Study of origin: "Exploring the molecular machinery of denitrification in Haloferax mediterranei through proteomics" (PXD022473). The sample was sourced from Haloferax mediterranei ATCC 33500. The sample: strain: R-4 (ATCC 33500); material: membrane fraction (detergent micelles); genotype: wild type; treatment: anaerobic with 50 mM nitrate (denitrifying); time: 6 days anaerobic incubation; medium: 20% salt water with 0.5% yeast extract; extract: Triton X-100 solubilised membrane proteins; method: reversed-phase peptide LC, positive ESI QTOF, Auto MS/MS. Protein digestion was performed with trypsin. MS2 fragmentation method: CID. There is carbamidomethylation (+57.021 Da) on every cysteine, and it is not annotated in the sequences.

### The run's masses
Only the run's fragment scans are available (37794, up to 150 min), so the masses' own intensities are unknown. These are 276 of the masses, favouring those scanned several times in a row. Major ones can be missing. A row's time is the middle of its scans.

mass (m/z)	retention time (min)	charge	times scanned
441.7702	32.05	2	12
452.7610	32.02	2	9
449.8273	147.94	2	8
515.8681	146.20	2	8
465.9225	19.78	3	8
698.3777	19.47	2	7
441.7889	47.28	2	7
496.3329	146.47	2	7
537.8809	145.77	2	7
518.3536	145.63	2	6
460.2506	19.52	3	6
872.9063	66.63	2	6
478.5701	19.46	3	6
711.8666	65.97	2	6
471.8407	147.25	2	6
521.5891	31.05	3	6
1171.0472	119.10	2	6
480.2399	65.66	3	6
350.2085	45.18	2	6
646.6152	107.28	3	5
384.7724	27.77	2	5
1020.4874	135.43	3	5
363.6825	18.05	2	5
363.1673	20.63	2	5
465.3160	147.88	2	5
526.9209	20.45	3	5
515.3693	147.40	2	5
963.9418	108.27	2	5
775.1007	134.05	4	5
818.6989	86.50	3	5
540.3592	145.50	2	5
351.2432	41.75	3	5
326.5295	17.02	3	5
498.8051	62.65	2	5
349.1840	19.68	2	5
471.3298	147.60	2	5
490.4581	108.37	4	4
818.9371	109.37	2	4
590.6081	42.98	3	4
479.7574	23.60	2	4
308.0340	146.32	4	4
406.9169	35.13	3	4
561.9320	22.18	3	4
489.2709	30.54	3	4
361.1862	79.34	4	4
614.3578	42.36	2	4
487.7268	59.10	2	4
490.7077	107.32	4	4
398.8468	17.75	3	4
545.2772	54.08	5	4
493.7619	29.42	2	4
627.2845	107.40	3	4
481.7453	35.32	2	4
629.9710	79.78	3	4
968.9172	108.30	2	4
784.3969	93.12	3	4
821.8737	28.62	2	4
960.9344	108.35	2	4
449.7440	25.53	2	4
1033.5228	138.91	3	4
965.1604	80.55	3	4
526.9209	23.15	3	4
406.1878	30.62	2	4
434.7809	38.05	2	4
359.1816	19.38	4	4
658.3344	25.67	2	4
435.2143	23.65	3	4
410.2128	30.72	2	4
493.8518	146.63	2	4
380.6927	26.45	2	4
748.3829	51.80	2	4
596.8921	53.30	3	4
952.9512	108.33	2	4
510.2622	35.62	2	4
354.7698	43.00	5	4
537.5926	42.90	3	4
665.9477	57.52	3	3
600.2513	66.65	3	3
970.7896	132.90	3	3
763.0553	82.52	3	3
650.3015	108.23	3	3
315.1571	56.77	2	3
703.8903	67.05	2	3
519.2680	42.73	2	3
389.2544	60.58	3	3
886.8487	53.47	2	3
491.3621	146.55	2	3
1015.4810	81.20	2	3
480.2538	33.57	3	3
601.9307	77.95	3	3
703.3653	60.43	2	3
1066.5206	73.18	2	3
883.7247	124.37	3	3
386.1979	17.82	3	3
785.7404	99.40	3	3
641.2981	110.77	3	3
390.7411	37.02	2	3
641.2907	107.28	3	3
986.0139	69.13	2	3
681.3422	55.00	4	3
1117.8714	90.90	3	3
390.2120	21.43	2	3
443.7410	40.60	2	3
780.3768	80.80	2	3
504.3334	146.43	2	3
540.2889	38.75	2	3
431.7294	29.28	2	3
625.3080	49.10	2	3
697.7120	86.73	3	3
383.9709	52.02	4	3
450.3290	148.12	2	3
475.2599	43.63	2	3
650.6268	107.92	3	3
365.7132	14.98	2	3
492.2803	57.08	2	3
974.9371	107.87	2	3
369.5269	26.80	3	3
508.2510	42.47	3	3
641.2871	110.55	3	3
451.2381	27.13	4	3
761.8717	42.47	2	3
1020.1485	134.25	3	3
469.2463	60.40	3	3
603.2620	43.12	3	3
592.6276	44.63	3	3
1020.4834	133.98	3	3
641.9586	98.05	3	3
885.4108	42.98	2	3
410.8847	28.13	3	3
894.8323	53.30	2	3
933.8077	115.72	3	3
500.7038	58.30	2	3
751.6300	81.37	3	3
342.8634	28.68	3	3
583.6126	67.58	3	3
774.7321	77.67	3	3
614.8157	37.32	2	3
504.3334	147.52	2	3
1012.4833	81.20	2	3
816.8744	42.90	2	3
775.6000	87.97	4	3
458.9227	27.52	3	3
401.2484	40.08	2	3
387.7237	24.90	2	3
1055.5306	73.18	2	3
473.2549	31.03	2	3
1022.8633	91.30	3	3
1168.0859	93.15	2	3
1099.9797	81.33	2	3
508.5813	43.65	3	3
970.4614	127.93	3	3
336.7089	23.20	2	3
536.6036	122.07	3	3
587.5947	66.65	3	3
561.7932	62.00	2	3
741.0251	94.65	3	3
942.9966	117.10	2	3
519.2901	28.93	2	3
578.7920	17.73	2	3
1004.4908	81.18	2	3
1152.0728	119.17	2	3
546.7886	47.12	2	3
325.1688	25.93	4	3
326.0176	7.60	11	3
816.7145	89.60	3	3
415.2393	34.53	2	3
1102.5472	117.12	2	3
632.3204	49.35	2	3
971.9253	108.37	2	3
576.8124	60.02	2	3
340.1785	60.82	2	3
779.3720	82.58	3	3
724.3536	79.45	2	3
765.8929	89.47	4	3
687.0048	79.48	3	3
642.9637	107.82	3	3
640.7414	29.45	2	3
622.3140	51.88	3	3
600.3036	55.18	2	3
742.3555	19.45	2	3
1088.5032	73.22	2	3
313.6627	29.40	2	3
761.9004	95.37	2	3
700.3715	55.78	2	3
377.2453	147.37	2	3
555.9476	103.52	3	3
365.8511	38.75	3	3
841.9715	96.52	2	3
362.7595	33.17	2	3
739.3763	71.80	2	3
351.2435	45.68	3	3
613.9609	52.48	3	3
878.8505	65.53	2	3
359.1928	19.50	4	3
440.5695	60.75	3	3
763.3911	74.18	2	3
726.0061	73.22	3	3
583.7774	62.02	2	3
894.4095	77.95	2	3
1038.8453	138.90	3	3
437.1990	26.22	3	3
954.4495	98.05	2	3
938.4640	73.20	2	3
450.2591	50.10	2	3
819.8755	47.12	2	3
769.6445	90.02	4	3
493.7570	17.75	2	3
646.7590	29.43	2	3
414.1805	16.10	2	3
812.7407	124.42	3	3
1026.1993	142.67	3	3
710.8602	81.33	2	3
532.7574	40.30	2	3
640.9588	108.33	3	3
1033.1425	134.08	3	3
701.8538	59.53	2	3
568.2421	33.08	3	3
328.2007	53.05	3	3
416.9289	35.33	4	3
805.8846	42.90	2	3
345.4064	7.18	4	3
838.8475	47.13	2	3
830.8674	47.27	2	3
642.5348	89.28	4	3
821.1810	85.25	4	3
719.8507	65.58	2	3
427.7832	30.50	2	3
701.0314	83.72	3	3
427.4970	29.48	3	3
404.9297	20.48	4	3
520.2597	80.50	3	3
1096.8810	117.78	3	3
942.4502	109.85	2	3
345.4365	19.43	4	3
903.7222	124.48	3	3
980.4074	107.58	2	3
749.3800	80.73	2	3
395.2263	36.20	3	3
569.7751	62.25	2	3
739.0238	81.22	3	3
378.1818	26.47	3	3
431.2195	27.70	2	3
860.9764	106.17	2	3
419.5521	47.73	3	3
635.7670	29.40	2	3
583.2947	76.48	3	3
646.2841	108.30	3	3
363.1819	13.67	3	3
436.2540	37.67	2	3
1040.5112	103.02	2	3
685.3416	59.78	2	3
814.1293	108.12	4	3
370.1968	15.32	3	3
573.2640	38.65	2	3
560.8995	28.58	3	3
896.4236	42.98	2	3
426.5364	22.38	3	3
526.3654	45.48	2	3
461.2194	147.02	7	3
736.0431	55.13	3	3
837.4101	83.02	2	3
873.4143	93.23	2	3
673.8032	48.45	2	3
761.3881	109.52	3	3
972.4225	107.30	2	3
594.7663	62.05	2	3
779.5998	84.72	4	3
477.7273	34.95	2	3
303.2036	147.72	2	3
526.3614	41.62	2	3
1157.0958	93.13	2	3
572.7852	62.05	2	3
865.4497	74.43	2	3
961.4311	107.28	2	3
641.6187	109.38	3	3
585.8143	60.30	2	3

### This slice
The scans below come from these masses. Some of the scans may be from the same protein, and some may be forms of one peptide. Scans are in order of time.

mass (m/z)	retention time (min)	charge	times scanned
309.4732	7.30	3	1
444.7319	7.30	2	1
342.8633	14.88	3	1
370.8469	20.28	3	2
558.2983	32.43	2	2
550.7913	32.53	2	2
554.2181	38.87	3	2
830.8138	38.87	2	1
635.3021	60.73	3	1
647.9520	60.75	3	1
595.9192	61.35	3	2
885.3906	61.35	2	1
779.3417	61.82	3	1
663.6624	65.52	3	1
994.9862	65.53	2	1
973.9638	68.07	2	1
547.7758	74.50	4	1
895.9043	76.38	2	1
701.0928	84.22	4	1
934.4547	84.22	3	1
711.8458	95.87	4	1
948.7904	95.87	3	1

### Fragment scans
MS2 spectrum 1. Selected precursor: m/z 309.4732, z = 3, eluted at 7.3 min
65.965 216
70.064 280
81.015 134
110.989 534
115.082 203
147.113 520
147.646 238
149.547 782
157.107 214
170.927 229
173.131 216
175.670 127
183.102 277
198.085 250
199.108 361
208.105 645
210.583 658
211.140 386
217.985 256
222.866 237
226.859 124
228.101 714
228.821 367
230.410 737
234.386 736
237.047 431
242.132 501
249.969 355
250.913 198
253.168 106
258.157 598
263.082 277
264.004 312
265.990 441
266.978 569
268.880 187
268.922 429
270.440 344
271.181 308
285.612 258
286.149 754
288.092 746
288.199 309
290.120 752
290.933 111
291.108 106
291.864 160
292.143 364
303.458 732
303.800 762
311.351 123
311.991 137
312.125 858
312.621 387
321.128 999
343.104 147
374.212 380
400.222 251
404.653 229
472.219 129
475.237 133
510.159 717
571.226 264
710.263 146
Peak annotations: {"y2 +IR": 288.199, "y3^2+ +E(ca)": 228.101, "y4^2+ +D": 285.612, "y5^2+ +A": 321.128, "b2 +RE": 286.149, "b4 +AD": 472.219, "y1-H2O": 157.107, "y2-NH3": 271.181, "y5-H2O^2+": 312.125, "y5-NH3^2+": 312.621, "a2": 258.157, "parent-NH3^3+": 303.800}
Top candidate: READEIR, carrying a calcium ion in place of two protons (+37.947 Da) at an undetermined site
Posterior probability: 85%
Other candidates: another sequence or form [15%]
From: ATP synthase subunit H (atpH, I3R1C5)

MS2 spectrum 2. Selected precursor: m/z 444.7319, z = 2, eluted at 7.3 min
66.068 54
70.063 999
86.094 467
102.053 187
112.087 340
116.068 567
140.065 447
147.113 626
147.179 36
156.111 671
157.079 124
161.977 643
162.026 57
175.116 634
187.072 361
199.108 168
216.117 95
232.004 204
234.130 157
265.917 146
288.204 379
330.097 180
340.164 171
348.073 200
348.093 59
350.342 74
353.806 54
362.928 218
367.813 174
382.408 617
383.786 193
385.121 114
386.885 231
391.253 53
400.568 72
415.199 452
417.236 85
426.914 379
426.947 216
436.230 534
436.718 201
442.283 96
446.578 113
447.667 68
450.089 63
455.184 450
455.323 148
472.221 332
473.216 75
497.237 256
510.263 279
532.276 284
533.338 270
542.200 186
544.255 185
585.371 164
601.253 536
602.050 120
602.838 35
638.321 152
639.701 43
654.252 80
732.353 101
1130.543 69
Peak annotations: {"y1 +R": 175.116, "y2 +I": 288.204, "y4 +DE": 532.276, "y6 +EA": 732.353, "b4": 472.221, "b5 +E": 601.253, "b3-NH3": 340.164, "b4-NH3": 455.184, "L/I immonium": 86.094, "R-NH3 immonium": 112.087}
Top candidate: READEIR
Posterior probability: 90%
Other candidates: none
From: ATP synthase subunit H (atpH, I3R1C5)

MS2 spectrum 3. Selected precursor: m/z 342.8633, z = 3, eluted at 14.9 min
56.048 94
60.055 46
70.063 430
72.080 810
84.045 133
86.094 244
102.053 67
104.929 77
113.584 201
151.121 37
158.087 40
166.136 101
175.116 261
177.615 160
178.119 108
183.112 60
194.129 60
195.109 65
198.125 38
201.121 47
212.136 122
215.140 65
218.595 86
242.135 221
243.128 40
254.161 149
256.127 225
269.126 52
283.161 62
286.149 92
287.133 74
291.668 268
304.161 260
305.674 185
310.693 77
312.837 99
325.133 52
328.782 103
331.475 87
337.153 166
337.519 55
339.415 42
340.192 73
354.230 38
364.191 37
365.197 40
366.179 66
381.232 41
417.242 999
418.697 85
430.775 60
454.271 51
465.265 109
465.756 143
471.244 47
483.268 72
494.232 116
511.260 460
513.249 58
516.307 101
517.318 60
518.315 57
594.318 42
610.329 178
Peak annotations: {"y1 +R": 175.116, "y2 +E": 304.161, "y3 +L": 417.242, "y4 +V": 516.307, "y7^2+ +RQE": 465.265, "b2 +PR": 254.161, "b4 +QE": 511.260, "b5 +V": 610.329, "b5^2+": 305.674, "y2-H2O": 286.149, "y2-NH3": 287.133, "b3-NH3": 365.197, "b4-NH3": 494.232, "a3": 354.230, "a4": 483.268, "int EVLE": 471.244, "P immonium": 70.063, "V immonium": 72.080, "E-H2O immonium": 84.045, "L/I immonium": 86.094, "E immonium": 102.053}
Top candidate: PRQEVLER
Posterior probability: 99%
Other candidates: none
From: ATP synthase subunit H (atpH, I3R1C5)

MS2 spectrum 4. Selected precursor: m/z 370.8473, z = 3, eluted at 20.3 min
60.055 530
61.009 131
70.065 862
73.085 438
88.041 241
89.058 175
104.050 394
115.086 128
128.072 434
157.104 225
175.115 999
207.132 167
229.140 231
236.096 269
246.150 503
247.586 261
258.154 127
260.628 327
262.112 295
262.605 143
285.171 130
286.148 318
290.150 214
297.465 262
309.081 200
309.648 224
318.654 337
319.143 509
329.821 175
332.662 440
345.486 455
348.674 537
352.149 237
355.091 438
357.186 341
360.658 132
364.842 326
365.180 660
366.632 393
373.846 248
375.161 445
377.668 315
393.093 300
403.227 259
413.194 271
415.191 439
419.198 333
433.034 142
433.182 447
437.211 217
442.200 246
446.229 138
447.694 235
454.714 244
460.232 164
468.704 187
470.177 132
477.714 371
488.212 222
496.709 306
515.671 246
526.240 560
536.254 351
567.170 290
Peak annotations: no assignments
Top candidate: unknown

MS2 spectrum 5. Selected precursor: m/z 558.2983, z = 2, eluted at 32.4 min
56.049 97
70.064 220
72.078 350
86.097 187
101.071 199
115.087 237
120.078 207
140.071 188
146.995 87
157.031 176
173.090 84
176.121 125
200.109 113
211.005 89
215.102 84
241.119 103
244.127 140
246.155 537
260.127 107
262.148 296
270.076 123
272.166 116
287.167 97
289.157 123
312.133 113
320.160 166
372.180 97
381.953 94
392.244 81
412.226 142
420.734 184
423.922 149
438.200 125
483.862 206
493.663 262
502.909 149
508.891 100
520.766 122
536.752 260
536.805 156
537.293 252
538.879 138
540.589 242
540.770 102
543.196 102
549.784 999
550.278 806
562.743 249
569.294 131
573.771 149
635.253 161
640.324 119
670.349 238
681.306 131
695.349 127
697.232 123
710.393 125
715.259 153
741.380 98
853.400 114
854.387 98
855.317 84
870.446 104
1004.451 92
Peak annotations: no assignments
Top candidate: no reliable match

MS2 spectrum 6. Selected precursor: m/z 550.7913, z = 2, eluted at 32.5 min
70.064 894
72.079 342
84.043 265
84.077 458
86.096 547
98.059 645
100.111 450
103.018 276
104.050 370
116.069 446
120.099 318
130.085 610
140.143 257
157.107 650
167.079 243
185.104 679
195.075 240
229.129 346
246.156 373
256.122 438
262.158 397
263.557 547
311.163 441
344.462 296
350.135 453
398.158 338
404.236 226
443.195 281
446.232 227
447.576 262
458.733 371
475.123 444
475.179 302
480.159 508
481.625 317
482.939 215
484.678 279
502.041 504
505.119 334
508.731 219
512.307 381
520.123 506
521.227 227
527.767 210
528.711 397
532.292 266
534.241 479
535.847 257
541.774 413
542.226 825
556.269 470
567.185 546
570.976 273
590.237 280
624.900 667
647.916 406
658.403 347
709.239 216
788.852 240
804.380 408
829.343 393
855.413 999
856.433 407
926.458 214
Peak annotations: {"y2 +AR": 246.156, "y4 +AE": 446.232, "y8^2+": 458.733, "b1 +(fo)-R": 185.104, "b3 +EE": 443.195, "b4 +L": 556.269, "b7 +VAE": 855.413, "b8 +A": 926.458, "y2-NH3": 229.129, "a1": 157.107, "parent-H2O^2+": 541.774, "V immonium": 72.079, "E-H2O immonium": 84.043, "L/I immonium": 86.096}
Top candidate: (fo)-REELVAEAR
Posterior probability: 40%
Other candidates: another sequence or form [60%]
From: ATP synthase subunit H (atpH, I3R1C5), if the peptide is right

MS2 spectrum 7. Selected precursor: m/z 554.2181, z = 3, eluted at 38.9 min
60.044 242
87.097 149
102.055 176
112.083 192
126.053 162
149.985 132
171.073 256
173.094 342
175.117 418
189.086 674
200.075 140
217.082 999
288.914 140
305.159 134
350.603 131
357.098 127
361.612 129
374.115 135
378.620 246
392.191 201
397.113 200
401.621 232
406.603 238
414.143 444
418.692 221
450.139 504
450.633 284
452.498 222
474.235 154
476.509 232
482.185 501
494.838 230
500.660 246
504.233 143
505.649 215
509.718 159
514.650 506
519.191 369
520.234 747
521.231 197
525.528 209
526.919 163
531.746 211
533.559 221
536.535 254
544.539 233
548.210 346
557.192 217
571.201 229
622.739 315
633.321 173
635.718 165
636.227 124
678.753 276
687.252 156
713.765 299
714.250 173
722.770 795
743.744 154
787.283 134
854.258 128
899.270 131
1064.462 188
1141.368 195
Peak annotations: {"y1 +R": 175.117, "y4 +ESE": 520.234, "y5 +L": 633.321, "y10^2+": 622.739, "y11^2+ +E": 687.252, "y12^2+ +A": 722.770, "y12^3+": 482.185, "b2 +SE": 217.082, "b8": 899.270, "y11-NH3^2+": 678.753, "y12-H2O^2+": 713.765, "y12-NH3^2+": 714.250, "a1": 60.044, "a2": 189.086, "parent-H2O^3+": 548.210, "E immonium": 102.055}
Top candidate: SEAEEEADELESER plus a potassium ion in place of a proton (+37.956 Da), site not determined
Posterior probability: 90%
Other candidates: none
From: ATP synthase subunit H (atpH, I3R1C5)

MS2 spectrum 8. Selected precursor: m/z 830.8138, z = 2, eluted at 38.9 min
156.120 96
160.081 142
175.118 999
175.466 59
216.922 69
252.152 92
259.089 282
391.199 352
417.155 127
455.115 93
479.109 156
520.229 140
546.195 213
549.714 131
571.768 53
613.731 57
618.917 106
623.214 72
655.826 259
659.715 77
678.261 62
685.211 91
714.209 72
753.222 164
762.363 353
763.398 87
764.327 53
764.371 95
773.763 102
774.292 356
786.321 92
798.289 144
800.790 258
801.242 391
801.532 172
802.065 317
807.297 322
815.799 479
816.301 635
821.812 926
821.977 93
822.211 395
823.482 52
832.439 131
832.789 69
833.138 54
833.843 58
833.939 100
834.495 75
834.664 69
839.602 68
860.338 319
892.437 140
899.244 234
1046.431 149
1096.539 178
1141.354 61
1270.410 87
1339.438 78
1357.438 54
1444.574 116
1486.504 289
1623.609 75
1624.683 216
Peak annotations: {"y1 +R": 175.118, "y4 +ESE": 520.229, "y6 +EL": 762.363, "b4": 417.155, "b5 +E": 546.195, "b8 +E(ca)AD": 899.244, "b10 +EL": 1141.354, "b11 +E": 1270.410, "b12 +S": 1357.438, "b13 +E": 1486.504, "y7-NH3": 860.338, "b12-H2O": 1339.438}
Top candidate: SEAEEEADELESER and a calcium ion in place of two protons (+37.947 Da), position not fixed by the fragments
Posterior probability: 90%
Other candidates: none
From: ATP synthase subunit H (atpH, I3R1C5)

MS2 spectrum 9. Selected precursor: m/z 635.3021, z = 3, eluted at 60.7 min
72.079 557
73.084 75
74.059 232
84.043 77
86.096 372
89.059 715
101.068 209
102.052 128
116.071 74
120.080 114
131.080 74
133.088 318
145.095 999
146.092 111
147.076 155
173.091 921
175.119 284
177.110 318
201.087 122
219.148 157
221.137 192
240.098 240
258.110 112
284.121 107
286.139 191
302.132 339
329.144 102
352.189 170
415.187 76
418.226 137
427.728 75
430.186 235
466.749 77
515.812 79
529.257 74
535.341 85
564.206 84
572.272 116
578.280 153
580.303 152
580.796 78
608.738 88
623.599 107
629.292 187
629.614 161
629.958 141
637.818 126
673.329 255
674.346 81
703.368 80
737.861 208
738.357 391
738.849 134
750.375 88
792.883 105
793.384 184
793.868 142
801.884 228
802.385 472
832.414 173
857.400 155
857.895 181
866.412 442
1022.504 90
Peak annotations: {"y1 +R": 175.119, "y6": 703.368, "y6^2+": 352.189, "y7 +E": 832.414, "y10^2+ +DIV": 580.303, "y11^2+ +D": 637.818, "y12^2+ +A": 673.329, "y13^2+ +E": 737.861, "y14^2+ +Q": 801.884, "y15^2+ +E": 866.412, "b2 +TA": 173.091, "b3 +E": 302.132, "b4 +Q": 430.186, "y14-H2O^2+": 792.883, "y14-NH3^2+": 793.384, "y15-H2O^2+": 857.400, "y15-NH3^2+": 857.895, "b3-H2O": 284.121, "a1": 74.059, "a2": 145.095, "parent-H2O^3+": 629.292, "parent-NH3^3+": 629.614, "int AE": 201.087, "int EQ-H2O": 240.098, "int EQ": 258.110, "int AEQ": 329.144, "V immonium": 72.079, "E-H2O immonium": 84.043, "L/I immonium": 86.096, "V immonium isotope": 73.084}
Top candidate: TAEQEADDIVEEAEAKR
Posterior probability: 99%
Other candidates: none
From: ATP synthase subunit H (atpH, I3R1C5)

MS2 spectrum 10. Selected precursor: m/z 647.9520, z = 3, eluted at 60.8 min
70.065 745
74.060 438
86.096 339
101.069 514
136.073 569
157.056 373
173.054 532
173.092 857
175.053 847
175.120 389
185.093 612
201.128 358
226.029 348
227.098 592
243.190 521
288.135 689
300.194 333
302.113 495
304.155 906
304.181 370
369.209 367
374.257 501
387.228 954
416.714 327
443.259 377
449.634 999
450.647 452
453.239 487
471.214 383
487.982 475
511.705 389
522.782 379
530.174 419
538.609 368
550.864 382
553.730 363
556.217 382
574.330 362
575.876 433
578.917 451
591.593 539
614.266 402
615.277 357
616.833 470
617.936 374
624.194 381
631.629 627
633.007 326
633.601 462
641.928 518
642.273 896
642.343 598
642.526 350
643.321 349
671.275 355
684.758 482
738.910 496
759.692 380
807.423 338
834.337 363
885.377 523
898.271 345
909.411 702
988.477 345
Peak annotations: {"y1 +R": 175.120, "y3 +AK": 374.257, "y5 +AE": 574.330, "y7^2+ +EE": 416.714, "y9^2+ +IV": 522.782, "y15^2+": 885.377, "y16^3+ +A": 614.266, "b2 +TA": 173.092, "b8": 898.271, "a1": 74.060, "parent-NH3^3+": 642.273, "L/I immonium": 86.096, "Q immonium": 101.069}
Top candidate: TAEQEADDIVEEAEAKR + a calcium ion in place of two protons (+37.947 Da) (site open)
Posterior probability: 40%
Other candidates: another sequence or form [60%]
From: ATP synthase subunit H (atpH, I3R1C5), if the peptide is right

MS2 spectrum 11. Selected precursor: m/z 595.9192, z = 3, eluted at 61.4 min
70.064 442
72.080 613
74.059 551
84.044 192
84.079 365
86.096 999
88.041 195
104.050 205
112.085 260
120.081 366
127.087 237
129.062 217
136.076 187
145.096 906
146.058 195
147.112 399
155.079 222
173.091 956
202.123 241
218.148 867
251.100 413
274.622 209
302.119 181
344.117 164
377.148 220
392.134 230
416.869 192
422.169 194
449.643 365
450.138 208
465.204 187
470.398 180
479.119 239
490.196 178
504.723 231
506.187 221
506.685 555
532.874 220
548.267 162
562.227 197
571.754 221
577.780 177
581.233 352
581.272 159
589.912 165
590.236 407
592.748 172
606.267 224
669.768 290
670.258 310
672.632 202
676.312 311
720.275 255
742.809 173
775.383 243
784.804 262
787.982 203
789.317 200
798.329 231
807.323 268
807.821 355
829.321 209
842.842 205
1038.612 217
Peak annotations: {"y1 +K": 147.112, "y1^2+": 74.059, "y2 +A": 218.148, "y6": 676.312, "y7 +V": 775.383, "y13^2+": 742.809, "y14^2+ +E": 807.323, "y15^2+ +A": 842.842, "y15^3+": 562.227, "b2 +TA": 173.091, "y12-H2O^2+": 669.768, "y12-NH3^2+": 670.258, "b2-H2O": 155.079, "a2": 145.096, "parent-H2O^3+": 589.912, "parent-NH3^3+": 590.236, "V immonium": 72.080, "E-H2O immonium": 84.044, "K-NH3 immonium": 84.079, "L/I immonium": 86.096, "y14^2+ isotope": 807.821}
Top candidate: TAEQEADDIVEEAEAK plus a calcium ion in place of two protons (+37.947 Da), site not determined
Posterior probability: 40%
Other candidates: another sequence or form [60%]
From: ATP synthase subunit H (atpH, I3R1C5), if the peptide is right

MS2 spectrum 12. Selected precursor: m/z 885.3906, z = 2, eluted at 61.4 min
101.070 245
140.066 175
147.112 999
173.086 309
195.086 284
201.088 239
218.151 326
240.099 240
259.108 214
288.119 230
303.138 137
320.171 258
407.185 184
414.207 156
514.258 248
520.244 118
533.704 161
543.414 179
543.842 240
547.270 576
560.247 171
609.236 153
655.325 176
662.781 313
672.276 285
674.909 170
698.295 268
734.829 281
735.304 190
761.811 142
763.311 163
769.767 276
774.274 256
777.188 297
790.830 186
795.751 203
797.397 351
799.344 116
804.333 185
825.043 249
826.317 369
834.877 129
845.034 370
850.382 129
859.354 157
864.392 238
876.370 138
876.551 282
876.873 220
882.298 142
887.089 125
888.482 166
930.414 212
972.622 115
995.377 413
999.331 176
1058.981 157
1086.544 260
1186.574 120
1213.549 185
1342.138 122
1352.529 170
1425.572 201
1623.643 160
Peak annotations: {"y1 +K": 147.112, "y2 +A": 218.151, "y5 +EAE": 547.270, "y8 +IVE": 888.482, "y13^2+": 734.829, "y14^2+ +E": 799.344, "y15^2+ +A": 834.877, "b8": 882.298, "b9 +I": 995.377, "b12 +VEE": 1352.529, "b15 +AEA": 1623.643, "y14-NH3^2+": 790.830, "parent-H2O^2+": 876.370, "parent-NH3^2+": 876.873, "Q immonium": 101.070}
Top candidate: TAEQEADDIVEEAEAK with a sodium ion in place of a proton (+21.982 Da) (unlocalised)
Posterior probability: 90%
Other candidates: none
From: ATP synthase subunit H (atpH, I3R1C5)

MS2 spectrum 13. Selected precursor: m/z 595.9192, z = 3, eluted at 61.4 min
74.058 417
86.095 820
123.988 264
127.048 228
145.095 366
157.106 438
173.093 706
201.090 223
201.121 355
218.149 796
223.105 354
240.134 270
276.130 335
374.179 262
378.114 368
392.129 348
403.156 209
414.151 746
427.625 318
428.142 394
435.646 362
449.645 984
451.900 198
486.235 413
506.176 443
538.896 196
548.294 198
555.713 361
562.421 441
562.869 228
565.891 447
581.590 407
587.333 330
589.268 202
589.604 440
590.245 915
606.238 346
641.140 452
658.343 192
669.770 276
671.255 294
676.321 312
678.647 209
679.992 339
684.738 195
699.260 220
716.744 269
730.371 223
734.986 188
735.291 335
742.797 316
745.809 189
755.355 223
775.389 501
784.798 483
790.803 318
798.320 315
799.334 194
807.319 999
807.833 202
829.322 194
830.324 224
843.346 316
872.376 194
Peak annotations: no assignments
Top candidate: unassigned

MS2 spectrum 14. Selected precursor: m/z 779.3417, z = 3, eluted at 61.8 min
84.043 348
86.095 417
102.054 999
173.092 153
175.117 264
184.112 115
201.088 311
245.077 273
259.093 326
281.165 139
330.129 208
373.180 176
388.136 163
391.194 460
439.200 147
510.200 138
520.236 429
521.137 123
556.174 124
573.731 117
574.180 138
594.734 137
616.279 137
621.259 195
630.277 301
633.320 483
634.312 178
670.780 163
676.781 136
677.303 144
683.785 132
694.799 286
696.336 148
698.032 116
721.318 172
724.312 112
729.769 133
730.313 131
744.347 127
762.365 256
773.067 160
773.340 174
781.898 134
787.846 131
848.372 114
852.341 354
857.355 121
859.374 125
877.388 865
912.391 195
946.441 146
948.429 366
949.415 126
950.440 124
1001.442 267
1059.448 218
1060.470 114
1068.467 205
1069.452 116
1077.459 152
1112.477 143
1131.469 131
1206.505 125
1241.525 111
Against scan 7, the neutral mass is about 675.37 Da heavier. Shared peaks include scan 7's y1, y4 and y5.
Peak annotations: {"y1 +R": 175.117, "y3 +SE": 391.194, "y4 +E": 520.236, "y5 +L": 633.320, "y6 +E": 762.365, "y7 +D": 877.388, "y7^2+": 439.200, "y8 +A": 948.429, "y9 +E": 1077.459, "y10 +E": 1206.505, "y16^2+": 946.441, "y18^2+ +DE": 1068.467, "b2 +EA": 201.088, "b9": 1001.442, "b11^2+ +EE": 630.277, "b12^2+ +E": 694.799, "b13^2+ +A": 730.313, "b15^2+ +DE": 852.341, "y3-H2O": 373.180, "y6-H2O": 744.347, "y7-H2O": 859.374, "y9-H2O": 1059.448, "b6-H2O": 696.336, "b8-H2O": 912.391, "b10-H2O": 1112.477, "b11-H2O": 1241.525, "b11-H2O^2+": 621.259, "b13-H2O^2+": 721.318, "a1": 102.054, "a2": 173.092, "parent-H2O^3+": 773.340, "int DE": 245.077, "int EE": 259.093, "int EAE": 330.129, "int EEE": 388.136, "E-H2O immonium": 84.043, "L/I immonium": 86.095}
Top candidate: EADEIRSEAEEEADELESER
Posterior probability: 99%
Other candidates: none
From: ATP synthase subunit H (atpH, I3R1C5)

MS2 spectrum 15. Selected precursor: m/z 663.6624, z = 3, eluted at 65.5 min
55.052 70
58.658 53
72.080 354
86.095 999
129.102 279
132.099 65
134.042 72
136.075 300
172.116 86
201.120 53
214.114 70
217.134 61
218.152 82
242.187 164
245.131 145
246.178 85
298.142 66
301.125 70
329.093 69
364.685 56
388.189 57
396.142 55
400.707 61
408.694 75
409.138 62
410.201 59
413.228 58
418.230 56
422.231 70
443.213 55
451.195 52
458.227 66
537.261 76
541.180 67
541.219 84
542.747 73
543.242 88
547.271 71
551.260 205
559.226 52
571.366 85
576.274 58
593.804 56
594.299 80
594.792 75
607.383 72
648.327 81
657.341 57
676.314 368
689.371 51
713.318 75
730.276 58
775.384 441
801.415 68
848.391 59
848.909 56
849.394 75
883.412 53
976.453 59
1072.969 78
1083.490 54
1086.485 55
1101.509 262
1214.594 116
Relative to scan 12, this peptide measures about 219.20 Da heavier. The peaks in common include that scan's y2 and y5. Shifted by that mass: that scan's b8 to 1101.509 (b10 here), b9 to 1214.594 (b11 here).
Peak annotations: {"y2 +AK": 218.152, "y4 +AE": 418.230, "y5 +E": 547.271, "y6 +E": 676.314, "y7 +V": 775.384, "y7^2+": 388.189, "b2 +IK": 242.187, "b7^2+": 400.707, "b10 +ADD": 1101.509, "b10^2+": 551.260, "b11 +I": 1214.594, "b12^2+ +V": 657.341, "y1-H2O": 129.102, "y2-NH3": 201.120, "b10-H2O": 1083.490, "b10-NH3^2+": 542.747, "b12-H2O^2+": 648.327, "int DDIV": 443.213, "V immonium": 72.080, "L/I immonium": 86.095}
Top candidate: IKTAEQEADDIVEEAEAK
Posterior probability: 90%
Other candidates: none
From: ATP synthase subunit H (atpH, I3R1C5)

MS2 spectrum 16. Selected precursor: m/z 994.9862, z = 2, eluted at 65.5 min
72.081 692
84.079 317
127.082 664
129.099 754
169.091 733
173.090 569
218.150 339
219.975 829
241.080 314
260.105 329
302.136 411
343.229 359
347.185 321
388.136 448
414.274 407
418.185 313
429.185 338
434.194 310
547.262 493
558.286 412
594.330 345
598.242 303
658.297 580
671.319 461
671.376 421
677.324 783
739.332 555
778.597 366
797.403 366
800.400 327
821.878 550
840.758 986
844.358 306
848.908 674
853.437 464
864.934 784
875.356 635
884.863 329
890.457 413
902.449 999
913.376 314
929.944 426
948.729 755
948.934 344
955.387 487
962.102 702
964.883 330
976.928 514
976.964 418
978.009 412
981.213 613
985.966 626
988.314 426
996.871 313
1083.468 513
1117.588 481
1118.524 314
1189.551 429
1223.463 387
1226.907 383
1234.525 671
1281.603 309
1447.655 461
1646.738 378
Peak annotations: {"y2 +AK": 218.150, "y5 +EAE": 547.262, "y10": 1118.524, "y11 +A": 1189.551, "y15": 1646.738, "b3 +IKT": 343.229, "b4 +A": 414.274, "b6 +EQ": 671.376, "b7 +E": 800.400, "b15^2+": 821.878, "y6-H2O": 658.297, "y17-NH3^2+": 929.944, "b8-H2O": 853.437, "parent-H2O^2+": 985.966, "int TAE": 302.136, "V immonium": 72.081}
Top candidate: IKTAEQEADDIVEEAEAK
Posterior probability: 90%
Other candidates: none
From: ATP synthase subunit H (atpH, I3R1C5)

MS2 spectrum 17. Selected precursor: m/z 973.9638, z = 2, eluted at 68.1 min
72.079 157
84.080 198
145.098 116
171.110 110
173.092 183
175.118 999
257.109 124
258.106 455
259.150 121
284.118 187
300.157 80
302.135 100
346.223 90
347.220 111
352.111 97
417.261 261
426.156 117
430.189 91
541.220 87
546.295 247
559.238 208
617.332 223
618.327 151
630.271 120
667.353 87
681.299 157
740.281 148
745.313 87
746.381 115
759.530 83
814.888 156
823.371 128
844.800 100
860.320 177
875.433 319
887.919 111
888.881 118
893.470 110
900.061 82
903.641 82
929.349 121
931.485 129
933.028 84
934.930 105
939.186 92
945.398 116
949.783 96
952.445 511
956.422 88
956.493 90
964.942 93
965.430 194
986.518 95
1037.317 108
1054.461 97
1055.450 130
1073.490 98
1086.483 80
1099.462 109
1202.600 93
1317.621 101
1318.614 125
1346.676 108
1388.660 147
Relative to scan 9, the neutral mass is about 43.03 Da heavier. The peaks in common include that scan's b2, b3, b4 and y1. Moved by the same mass, divided by the ion's charge: that scan's y6 to 746.381, y7 to 875.433, y15^2+ to 887.919.
Peak annotations: {"y1 +R": 175.118, "y2 +K(carb)": 346.223, "y3 +A": 417.261, "y4 +E": 546.295, "y5 +A": 617.332, "y6 +E": 746.381, "y7 +E": 875.433, "y10 +DIV": 1202.600, "y11 +D": 1317.621, "y12 +A": 1388.660, "y14^2+ +QE": 823.371, "y15^2+ +E": 887.919, "b2 +TA": 173.092, "b3 +E": 302.135, "b4 +Q": 430.189, "b5 +E": 559.238, "b6 +A": 630.271, "b7 +D": 745.313, "b8 +D": 860.320, "y8-H2O": 956.493, "y14-NH3^2+": 814.888, "b5-H2O": 541.220, "b10-H2O": 1054.461, "b10-NH3": 1055.450, "a2": 145.098, "parent-H2O^2+": 964.942, "parent-NH3^2+": 965.430, "int EQ": 258.106, "V immonium": 72.079, "y11 isotope": 1318.614}
Top candidate: TAEQEADDIVEEAEAK(carb)R
Posterior probability: 90%
Other candidates: none
From: ATP synthase subunit H (atpH, I3R1C5)

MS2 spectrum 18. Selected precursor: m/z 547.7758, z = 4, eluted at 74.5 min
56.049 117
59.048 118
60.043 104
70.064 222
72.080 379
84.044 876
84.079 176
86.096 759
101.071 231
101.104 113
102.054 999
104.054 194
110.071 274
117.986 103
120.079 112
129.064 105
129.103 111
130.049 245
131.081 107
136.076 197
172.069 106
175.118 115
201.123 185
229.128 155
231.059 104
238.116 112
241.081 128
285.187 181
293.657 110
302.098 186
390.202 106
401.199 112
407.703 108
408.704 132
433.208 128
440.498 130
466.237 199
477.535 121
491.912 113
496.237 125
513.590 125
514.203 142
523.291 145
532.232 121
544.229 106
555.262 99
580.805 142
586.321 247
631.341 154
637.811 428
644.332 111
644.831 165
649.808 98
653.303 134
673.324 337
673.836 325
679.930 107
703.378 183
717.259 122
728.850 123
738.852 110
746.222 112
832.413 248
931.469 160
Peak annotations: {"y1 +R": 175.118, "y6": 703.378, "y7 +E": 832.413, "y8 +V": 931.469, "y8^2+": 466.237, "y11^2+ +DDI": 637.811, "y12^2+ +A": 673.324, "b2 +IK(carb)": 285.187, "b5 +TAE": 586.321, "b5^2+": 293.657, "y7-H2O^2+": 407.703, "y13-H2O^2+": 728.850, "int ADD": 302.098, "V immonium": 72.080, "E-H2O immonium": 84.044, "K-NH3 immonium": 84.079, "L/I immonium": 86.096, "Q immonium": 101.071, "E immonium": 102.054}
Top candidate: IK(carb)TAEQEADDIVEEAEAKR
Posterior probability: 30%
Other candidates: (carb)-IKTAEQEADDIVEEAEAKR [5%]; another sequence or form [65%]
From: ATP synthase subunit H (atpH, I3R1C5), if the peptide is right

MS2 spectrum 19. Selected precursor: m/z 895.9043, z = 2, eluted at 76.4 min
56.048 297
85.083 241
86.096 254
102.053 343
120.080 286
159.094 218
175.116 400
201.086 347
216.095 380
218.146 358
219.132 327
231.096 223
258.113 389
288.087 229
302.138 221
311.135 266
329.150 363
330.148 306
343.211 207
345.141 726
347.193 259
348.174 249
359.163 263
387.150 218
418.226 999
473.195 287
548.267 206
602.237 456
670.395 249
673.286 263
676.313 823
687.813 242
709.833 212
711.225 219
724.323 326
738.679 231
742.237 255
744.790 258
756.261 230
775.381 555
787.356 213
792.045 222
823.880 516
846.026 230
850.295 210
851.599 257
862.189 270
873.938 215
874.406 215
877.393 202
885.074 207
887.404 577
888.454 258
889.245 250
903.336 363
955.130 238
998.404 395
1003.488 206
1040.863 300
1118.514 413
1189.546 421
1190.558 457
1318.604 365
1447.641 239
Relative to scan 16, the neutral mass is about 198.16 Da lighter. The peaks in common include scan 16's y2, y10 and y11. Moved by the same mass: that scan's b7 to 602.237 (b5 here).
Peak annotations: {"y2 +AK": 218.146, "y3 +E": 347.193, "y4 +A": 418.226, "y6 +EE": 676.313, "y7 +V": 775.381, "y8 +I": 888.454, "y9 +D": 1003.488, "y10 +D": 1118.514, "y11 +A": 1189.546, "y12 +E": 1318.604, "y15^2+ +AEQ": 823.880, "b2 +(carb)-TA": 216.095, "b3 +E": 345.141, "b4 +Q": 473.195, "b5 +E": 602.237, "b6 +A": 673.286, "b8 +DD": 903.336, "b9-H2O": 998.404, "parent-NH3^2+": 887.404, "int AE": 201.086, "int EQE": 387.150, "L/I immonium": 86.096, "y11 isotope": 1190.558}
Top candidate: (carb)-TAEQEADDIVEEAEAK
Posterior probability: 85%
Other candidates: another sequence or form [15%]
From: ATP synthase subunit H (atpH, I3R1C5)

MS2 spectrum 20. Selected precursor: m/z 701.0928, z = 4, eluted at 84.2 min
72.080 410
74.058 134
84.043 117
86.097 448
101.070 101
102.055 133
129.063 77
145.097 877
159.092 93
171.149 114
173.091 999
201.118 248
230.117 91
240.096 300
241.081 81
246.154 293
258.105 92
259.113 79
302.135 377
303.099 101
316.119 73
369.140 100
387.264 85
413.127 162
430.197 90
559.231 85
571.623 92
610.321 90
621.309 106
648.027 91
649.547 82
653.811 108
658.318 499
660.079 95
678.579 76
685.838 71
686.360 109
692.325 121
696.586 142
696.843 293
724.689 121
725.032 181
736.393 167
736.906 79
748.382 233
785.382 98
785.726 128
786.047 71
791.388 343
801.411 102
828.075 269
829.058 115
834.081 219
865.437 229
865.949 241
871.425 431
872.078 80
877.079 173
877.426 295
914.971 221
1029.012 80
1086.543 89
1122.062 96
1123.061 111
Compared with scan 9, the neutral mass is about 897.46 Da heavier. Shared peaks include scan 9's b2 and b3. Moved by the same mass, divided by the ion's charge: scan 9's y10^2+ to 1029.012 (y18^2+ here), y11^2+ to 1086.543 (y19^2+ here), y12^2+ to 1122.062 (y20^2+ here).
Peak annotations: {"y2 +AR": 246.154, "y13^2+": 736.393, "y15^2+ +EE": 865.437, "y16^2+ +V": 914.971, "y16^3+": 610.321, "y18^2+ +DI": 1029.012, "y18^3+": 686.360, "y19^2+ +D": 1086.543, "y19^3+": 724.689, "y20^2+ +A": 1122.062, "y20^3+": 748.382, "y21^3+ +E": 791.388, "y22^3+ +Q": 834.081, "y23^3+ +E": 877.079, "b2 +TA": 173.091, "b3 +E": 302.135, "b4 +Q": 430.197, "b5 +E": 559.231, "b21^3+": 786.047, "a2": 145.097, "parent-H2O^4+": 696.586, "parent-NH3^4+": 696.843, "int EQ-H2O": 240.096, "int EQ": 258.105, "V immonium": 72.080, "E-H2O immonium": 84.043, "L/I immonium": 86.097, "Q immonium": 101.070, "E immonium": 102.055}
Top candidate: TAEQEADDIVEEAEAKREELVAEAR
Posterior probability: 90%
Other candidates: none
From: ATP synthase subunit H (atpH, I3R1C5)

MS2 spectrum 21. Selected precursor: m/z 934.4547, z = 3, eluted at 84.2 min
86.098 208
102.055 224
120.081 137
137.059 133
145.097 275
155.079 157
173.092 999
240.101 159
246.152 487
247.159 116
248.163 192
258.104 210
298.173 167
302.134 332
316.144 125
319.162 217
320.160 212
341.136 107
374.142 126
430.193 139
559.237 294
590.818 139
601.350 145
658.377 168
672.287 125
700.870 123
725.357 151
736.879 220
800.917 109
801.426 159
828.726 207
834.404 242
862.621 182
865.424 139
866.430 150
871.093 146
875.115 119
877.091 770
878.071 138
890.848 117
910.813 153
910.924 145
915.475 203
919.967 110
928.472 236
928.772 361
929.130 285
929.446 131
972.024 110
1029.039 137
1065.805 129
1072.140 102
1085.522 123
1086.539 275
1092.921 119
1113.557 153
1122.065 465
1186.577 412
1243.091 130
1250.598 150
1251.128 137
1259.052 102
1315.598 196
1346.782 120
Same neutral mass as scan 20, in a different charge state and at about the same time. Recurring here: that scan's b3, b4, b5, y2, y15^2+, y19^2+, y20^2+ and y23^3+.
Peak annotations: {"y2 +AR": 246.152, "y6": 658.377, "y12^2+": 700.870, "y14^2+ +EA": 800.917, "y15^2+ +E": 865.424, "y18^2+ +DIV": 1029.039, "y19^2+ +D": 1086.539, "y20^2+ +A": 1122.065, "y21^2+ +E": 1186.577, "y22^2+ +Q": 1250.598, "y23^3+ +E": 877.091, "b2 +TA": 173.092, "b3 +E": 302.134, "b4 +Q": 430.193, "b5 +E": 559.237, "y20-NH3^2+": 1113.557, "b2-H2O": 155.079, "a2": 145.097, "parent-NH3^3+": 928.772, "L/I immonium": 86.098, "E immonium": 102.055}
Top candidate: TAEQEADDIVEEAEAKREELVAEAR
Posterior probability: 90%
Other candidates: none
From: ATP synthase subunit H (atpH, I3R1C5)

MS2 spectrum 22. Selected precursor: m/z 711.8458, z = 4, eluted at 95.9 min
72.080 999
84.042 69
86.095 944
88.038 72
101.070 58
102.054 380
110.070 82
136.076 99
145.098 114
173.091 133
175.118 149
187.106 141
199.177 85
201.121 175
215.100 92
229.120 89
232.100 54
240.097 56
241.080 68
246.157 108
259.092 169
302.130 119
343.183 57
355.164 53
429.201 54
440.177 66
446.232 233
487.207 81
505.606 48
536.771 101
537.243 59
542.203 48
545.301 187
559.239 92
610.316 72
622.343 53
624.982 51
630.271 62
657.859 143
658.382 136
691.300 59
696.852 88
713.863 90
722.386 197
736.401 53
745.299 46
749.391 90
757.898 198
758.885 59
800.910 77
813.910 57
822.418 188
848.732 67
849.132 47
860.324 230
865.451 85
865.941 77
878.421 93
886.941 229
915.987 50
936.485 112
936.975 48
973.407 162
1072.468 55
Against scan 21, the neutral mass is about 43.01 Da heavier. The peaks in common include that scan's b2, b3, b5, y2 and y6. Shifted by that mass, divided by the ion's charge: that scan's y12^2+ to 722.386, y14^2+ to 822.418, y15^2+ to 886.941.
Peak annotations: {"y1 +R": 175.118, "y2 +A": 246.157, "y4 +AE": 446.232, "y5 +V": 545.301, "y6 +L": 658.382, "y10^2+": 622.343, "y11^2+ +A": 657.859, "y12^2+ +E": 722.386, "y13^2+ +A": 757.898, "y13^3+": 505.606, "y14^2+ +E": 822.418, "y15^2+ +E": 886.941, "y16^2+ +V": 936.485, "b2 +TA": 173.091, "b3 +E": 302.130, "b5 +QE": 559.239, "b6 +A": 630.271, "b7 +D": 745.299, "b8 +D": 860.324, "b9 +I": 973.407, "b10 +V": 1072.468, "y12-NH3^2+": 713.863, "y13-NH3^2+": 749.391, "y14-NH3^2+": 813.910, "y15-NH3^2+": 878.421, "b5-NH3": 542.203, "a2": 145.098, "int EE-H2O": 241.080, "int EE": 259.092, "V immonium": 72.080, "L/I immonium": 86.095, "D immonium": 88.038, "Q immonium": 101.070, "E immonium": 102.054}
Top candidate: TAEQEADDIVEEAEAK(carb)REELVAEAR
Posterior probability: 85%
Other candidates: another sequence or form [15%]
From: ATP synthase subunit H (atpH, I3R1C5)

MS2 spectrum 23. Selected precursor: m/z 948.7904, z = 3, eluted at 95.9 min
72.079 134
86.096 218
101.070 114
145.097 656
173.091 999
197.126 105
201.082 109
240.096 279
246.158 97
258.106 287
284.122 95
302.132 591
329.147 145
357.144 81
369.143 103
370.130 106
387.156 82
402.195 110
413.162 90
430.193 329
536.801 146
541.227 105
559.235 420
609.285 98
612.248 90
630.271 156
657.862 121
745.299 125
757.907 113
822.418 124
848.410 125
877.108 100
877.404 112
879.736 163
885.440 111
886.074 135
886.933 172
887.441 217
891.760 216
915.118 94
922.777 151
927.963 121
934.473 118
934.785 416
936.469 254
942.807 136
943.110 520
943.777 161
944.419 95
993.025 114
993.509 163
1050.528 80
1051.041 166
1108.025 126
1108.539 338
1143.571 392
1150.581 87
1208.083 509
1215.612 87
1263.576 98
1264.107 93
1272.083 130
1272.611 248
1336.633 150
The same neutral mass as scan 22, at another charge and at about the same time. Recurring here: scan 22's b6, b7, y2, y11^2+, y13^2+, y14^2+, y15^2+ and y16^2+.
Peak annotations: {"y2 +AR": 246.158, "y9^2+": 536.801, "y11^2+ +AK(carb)": 657.862, "y13^2+ +AE": 757.907, "y14^2+ +E": 822.418, "y15^2+ +E": 886.933, "y16^2+ +V": 936.469, "y17^2+ +I": 993.025, "y18^2+ +D": 1050.528, "y19^2+ +D": 1108.025, "y20^2+ +A": 1143.571, "y21^2+ +E": 1208.083, "y22^3+ +Q": 848.410, "y23^2+ +E": 1336.633, "b2 +TA": 173.091, "b3 +E": 302.132, "b4 +Q": 430.193, "b5 +E": 559.235, "b6 +A": 630.271, "b7 +D": 745.299, "y16-NH3^2+": 927.963, "b3-H2O": 284.122, "b4-NH3": 413.162, "b5-H2O": 541.227, "a2": 145.097, "a4": 402.195, "parent-NH3^3+": 943.110, "int EQ-H2O": 240.096, "int EQ": 258.106, "int AEQ": 329.147, "V immonium": 72.079, "L/I immonium": 86.096, "Q immonium": 101.070, "y15^2+ isotope": 887.441}
Top candidate: TAEQEADDIVEEAEAK(carb)REELVAEAR
Posterior probability: 85%
Other candidates: another sequence or form [15%]
From: ATP synthase subunit H (atpH, I3R1C5)

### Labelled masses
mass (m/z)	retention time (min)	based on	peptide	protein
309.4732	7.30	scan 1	READEIR and a calcium ion in place of two protons (+37.947 Da), position not fixed by the fragments	atpH
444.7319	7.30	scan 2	READEIR	atpH
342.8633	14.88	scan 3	PRQEVLER	atpH
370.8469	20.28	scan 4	unlabelled	-
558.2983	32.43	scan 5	unlabelled	-
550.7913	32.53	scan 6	(fo)-REELVAEAR (only a guess)	atpH, if the peptide is right
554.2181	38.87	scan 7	SEAEEEADELESER with a potassium ion in place of a proton (+37.956 Da); the site is not settled	atpH
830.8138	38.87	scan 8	SEAEEEADELESER with a calcium ion in place of two protons (+37.947 Da) (unlocalised)	atpH
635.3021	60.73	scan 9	TAEQEADDIVEEAEAKR	atpH
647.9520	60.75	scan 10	TAEQEADDIVEEAEAKR with a calcium ion in place of two protons (+37.947 Da); the site is not settled (only a guess)	atpH, if the peptide is right
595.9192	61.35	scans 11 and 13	TAEQEADDIVEEAEAK with a calcium ion in place of two protons (+37.947 Da) (unlocalised) (only a guess)	atpH, if the peptide is right
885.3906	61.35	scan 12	TAEQEADDIVEEAEAK plus a sodium ion in place of a proton (+21.982 Da), site not determined	atpH
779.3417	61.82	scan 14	EADEIRSEAEEEADELESER	atpH
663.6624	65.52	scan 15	IKTAEQEADDIVEEAEAK	atpH
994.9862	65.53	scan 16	IKTAEQEADDIVEEAEAK	atpH
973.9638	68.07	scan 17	TAEQEADDIVEEAEAK(carb)R	atpH
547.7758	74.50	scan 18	IK(carb)TAEQEADDIVEEAEAKR (only a guess)	atpH, if the peptide is right
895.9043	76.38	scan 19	(carb)-TAEQEADDIVEEAEAK	atpH
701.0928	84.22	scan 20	TAEQEADDIVEEAEAKREELVAEAR	atpH
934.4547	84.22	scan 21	TAEQEADDIVEEAEAKREELVAEAR	atpH
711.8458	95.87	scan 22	TAEQEADDIVEEAEAK(carb)REELVAEAR	atpH
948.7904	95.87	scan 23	TAEQEADDIVEEAEAK(carb)REELVAEAR	atpH

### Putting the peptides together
- Scans 1, 2, 3, 7, 8, 9, 12, 14, 15, 16, 17, 19, 20, 21, 22 and 23: 8 peptides of ATP synthase subunit H (atpH, I3R1C5). These scans cover residues 2-57 of its 110 residues. Scans 6, 10, 11 and 18 may belong here too.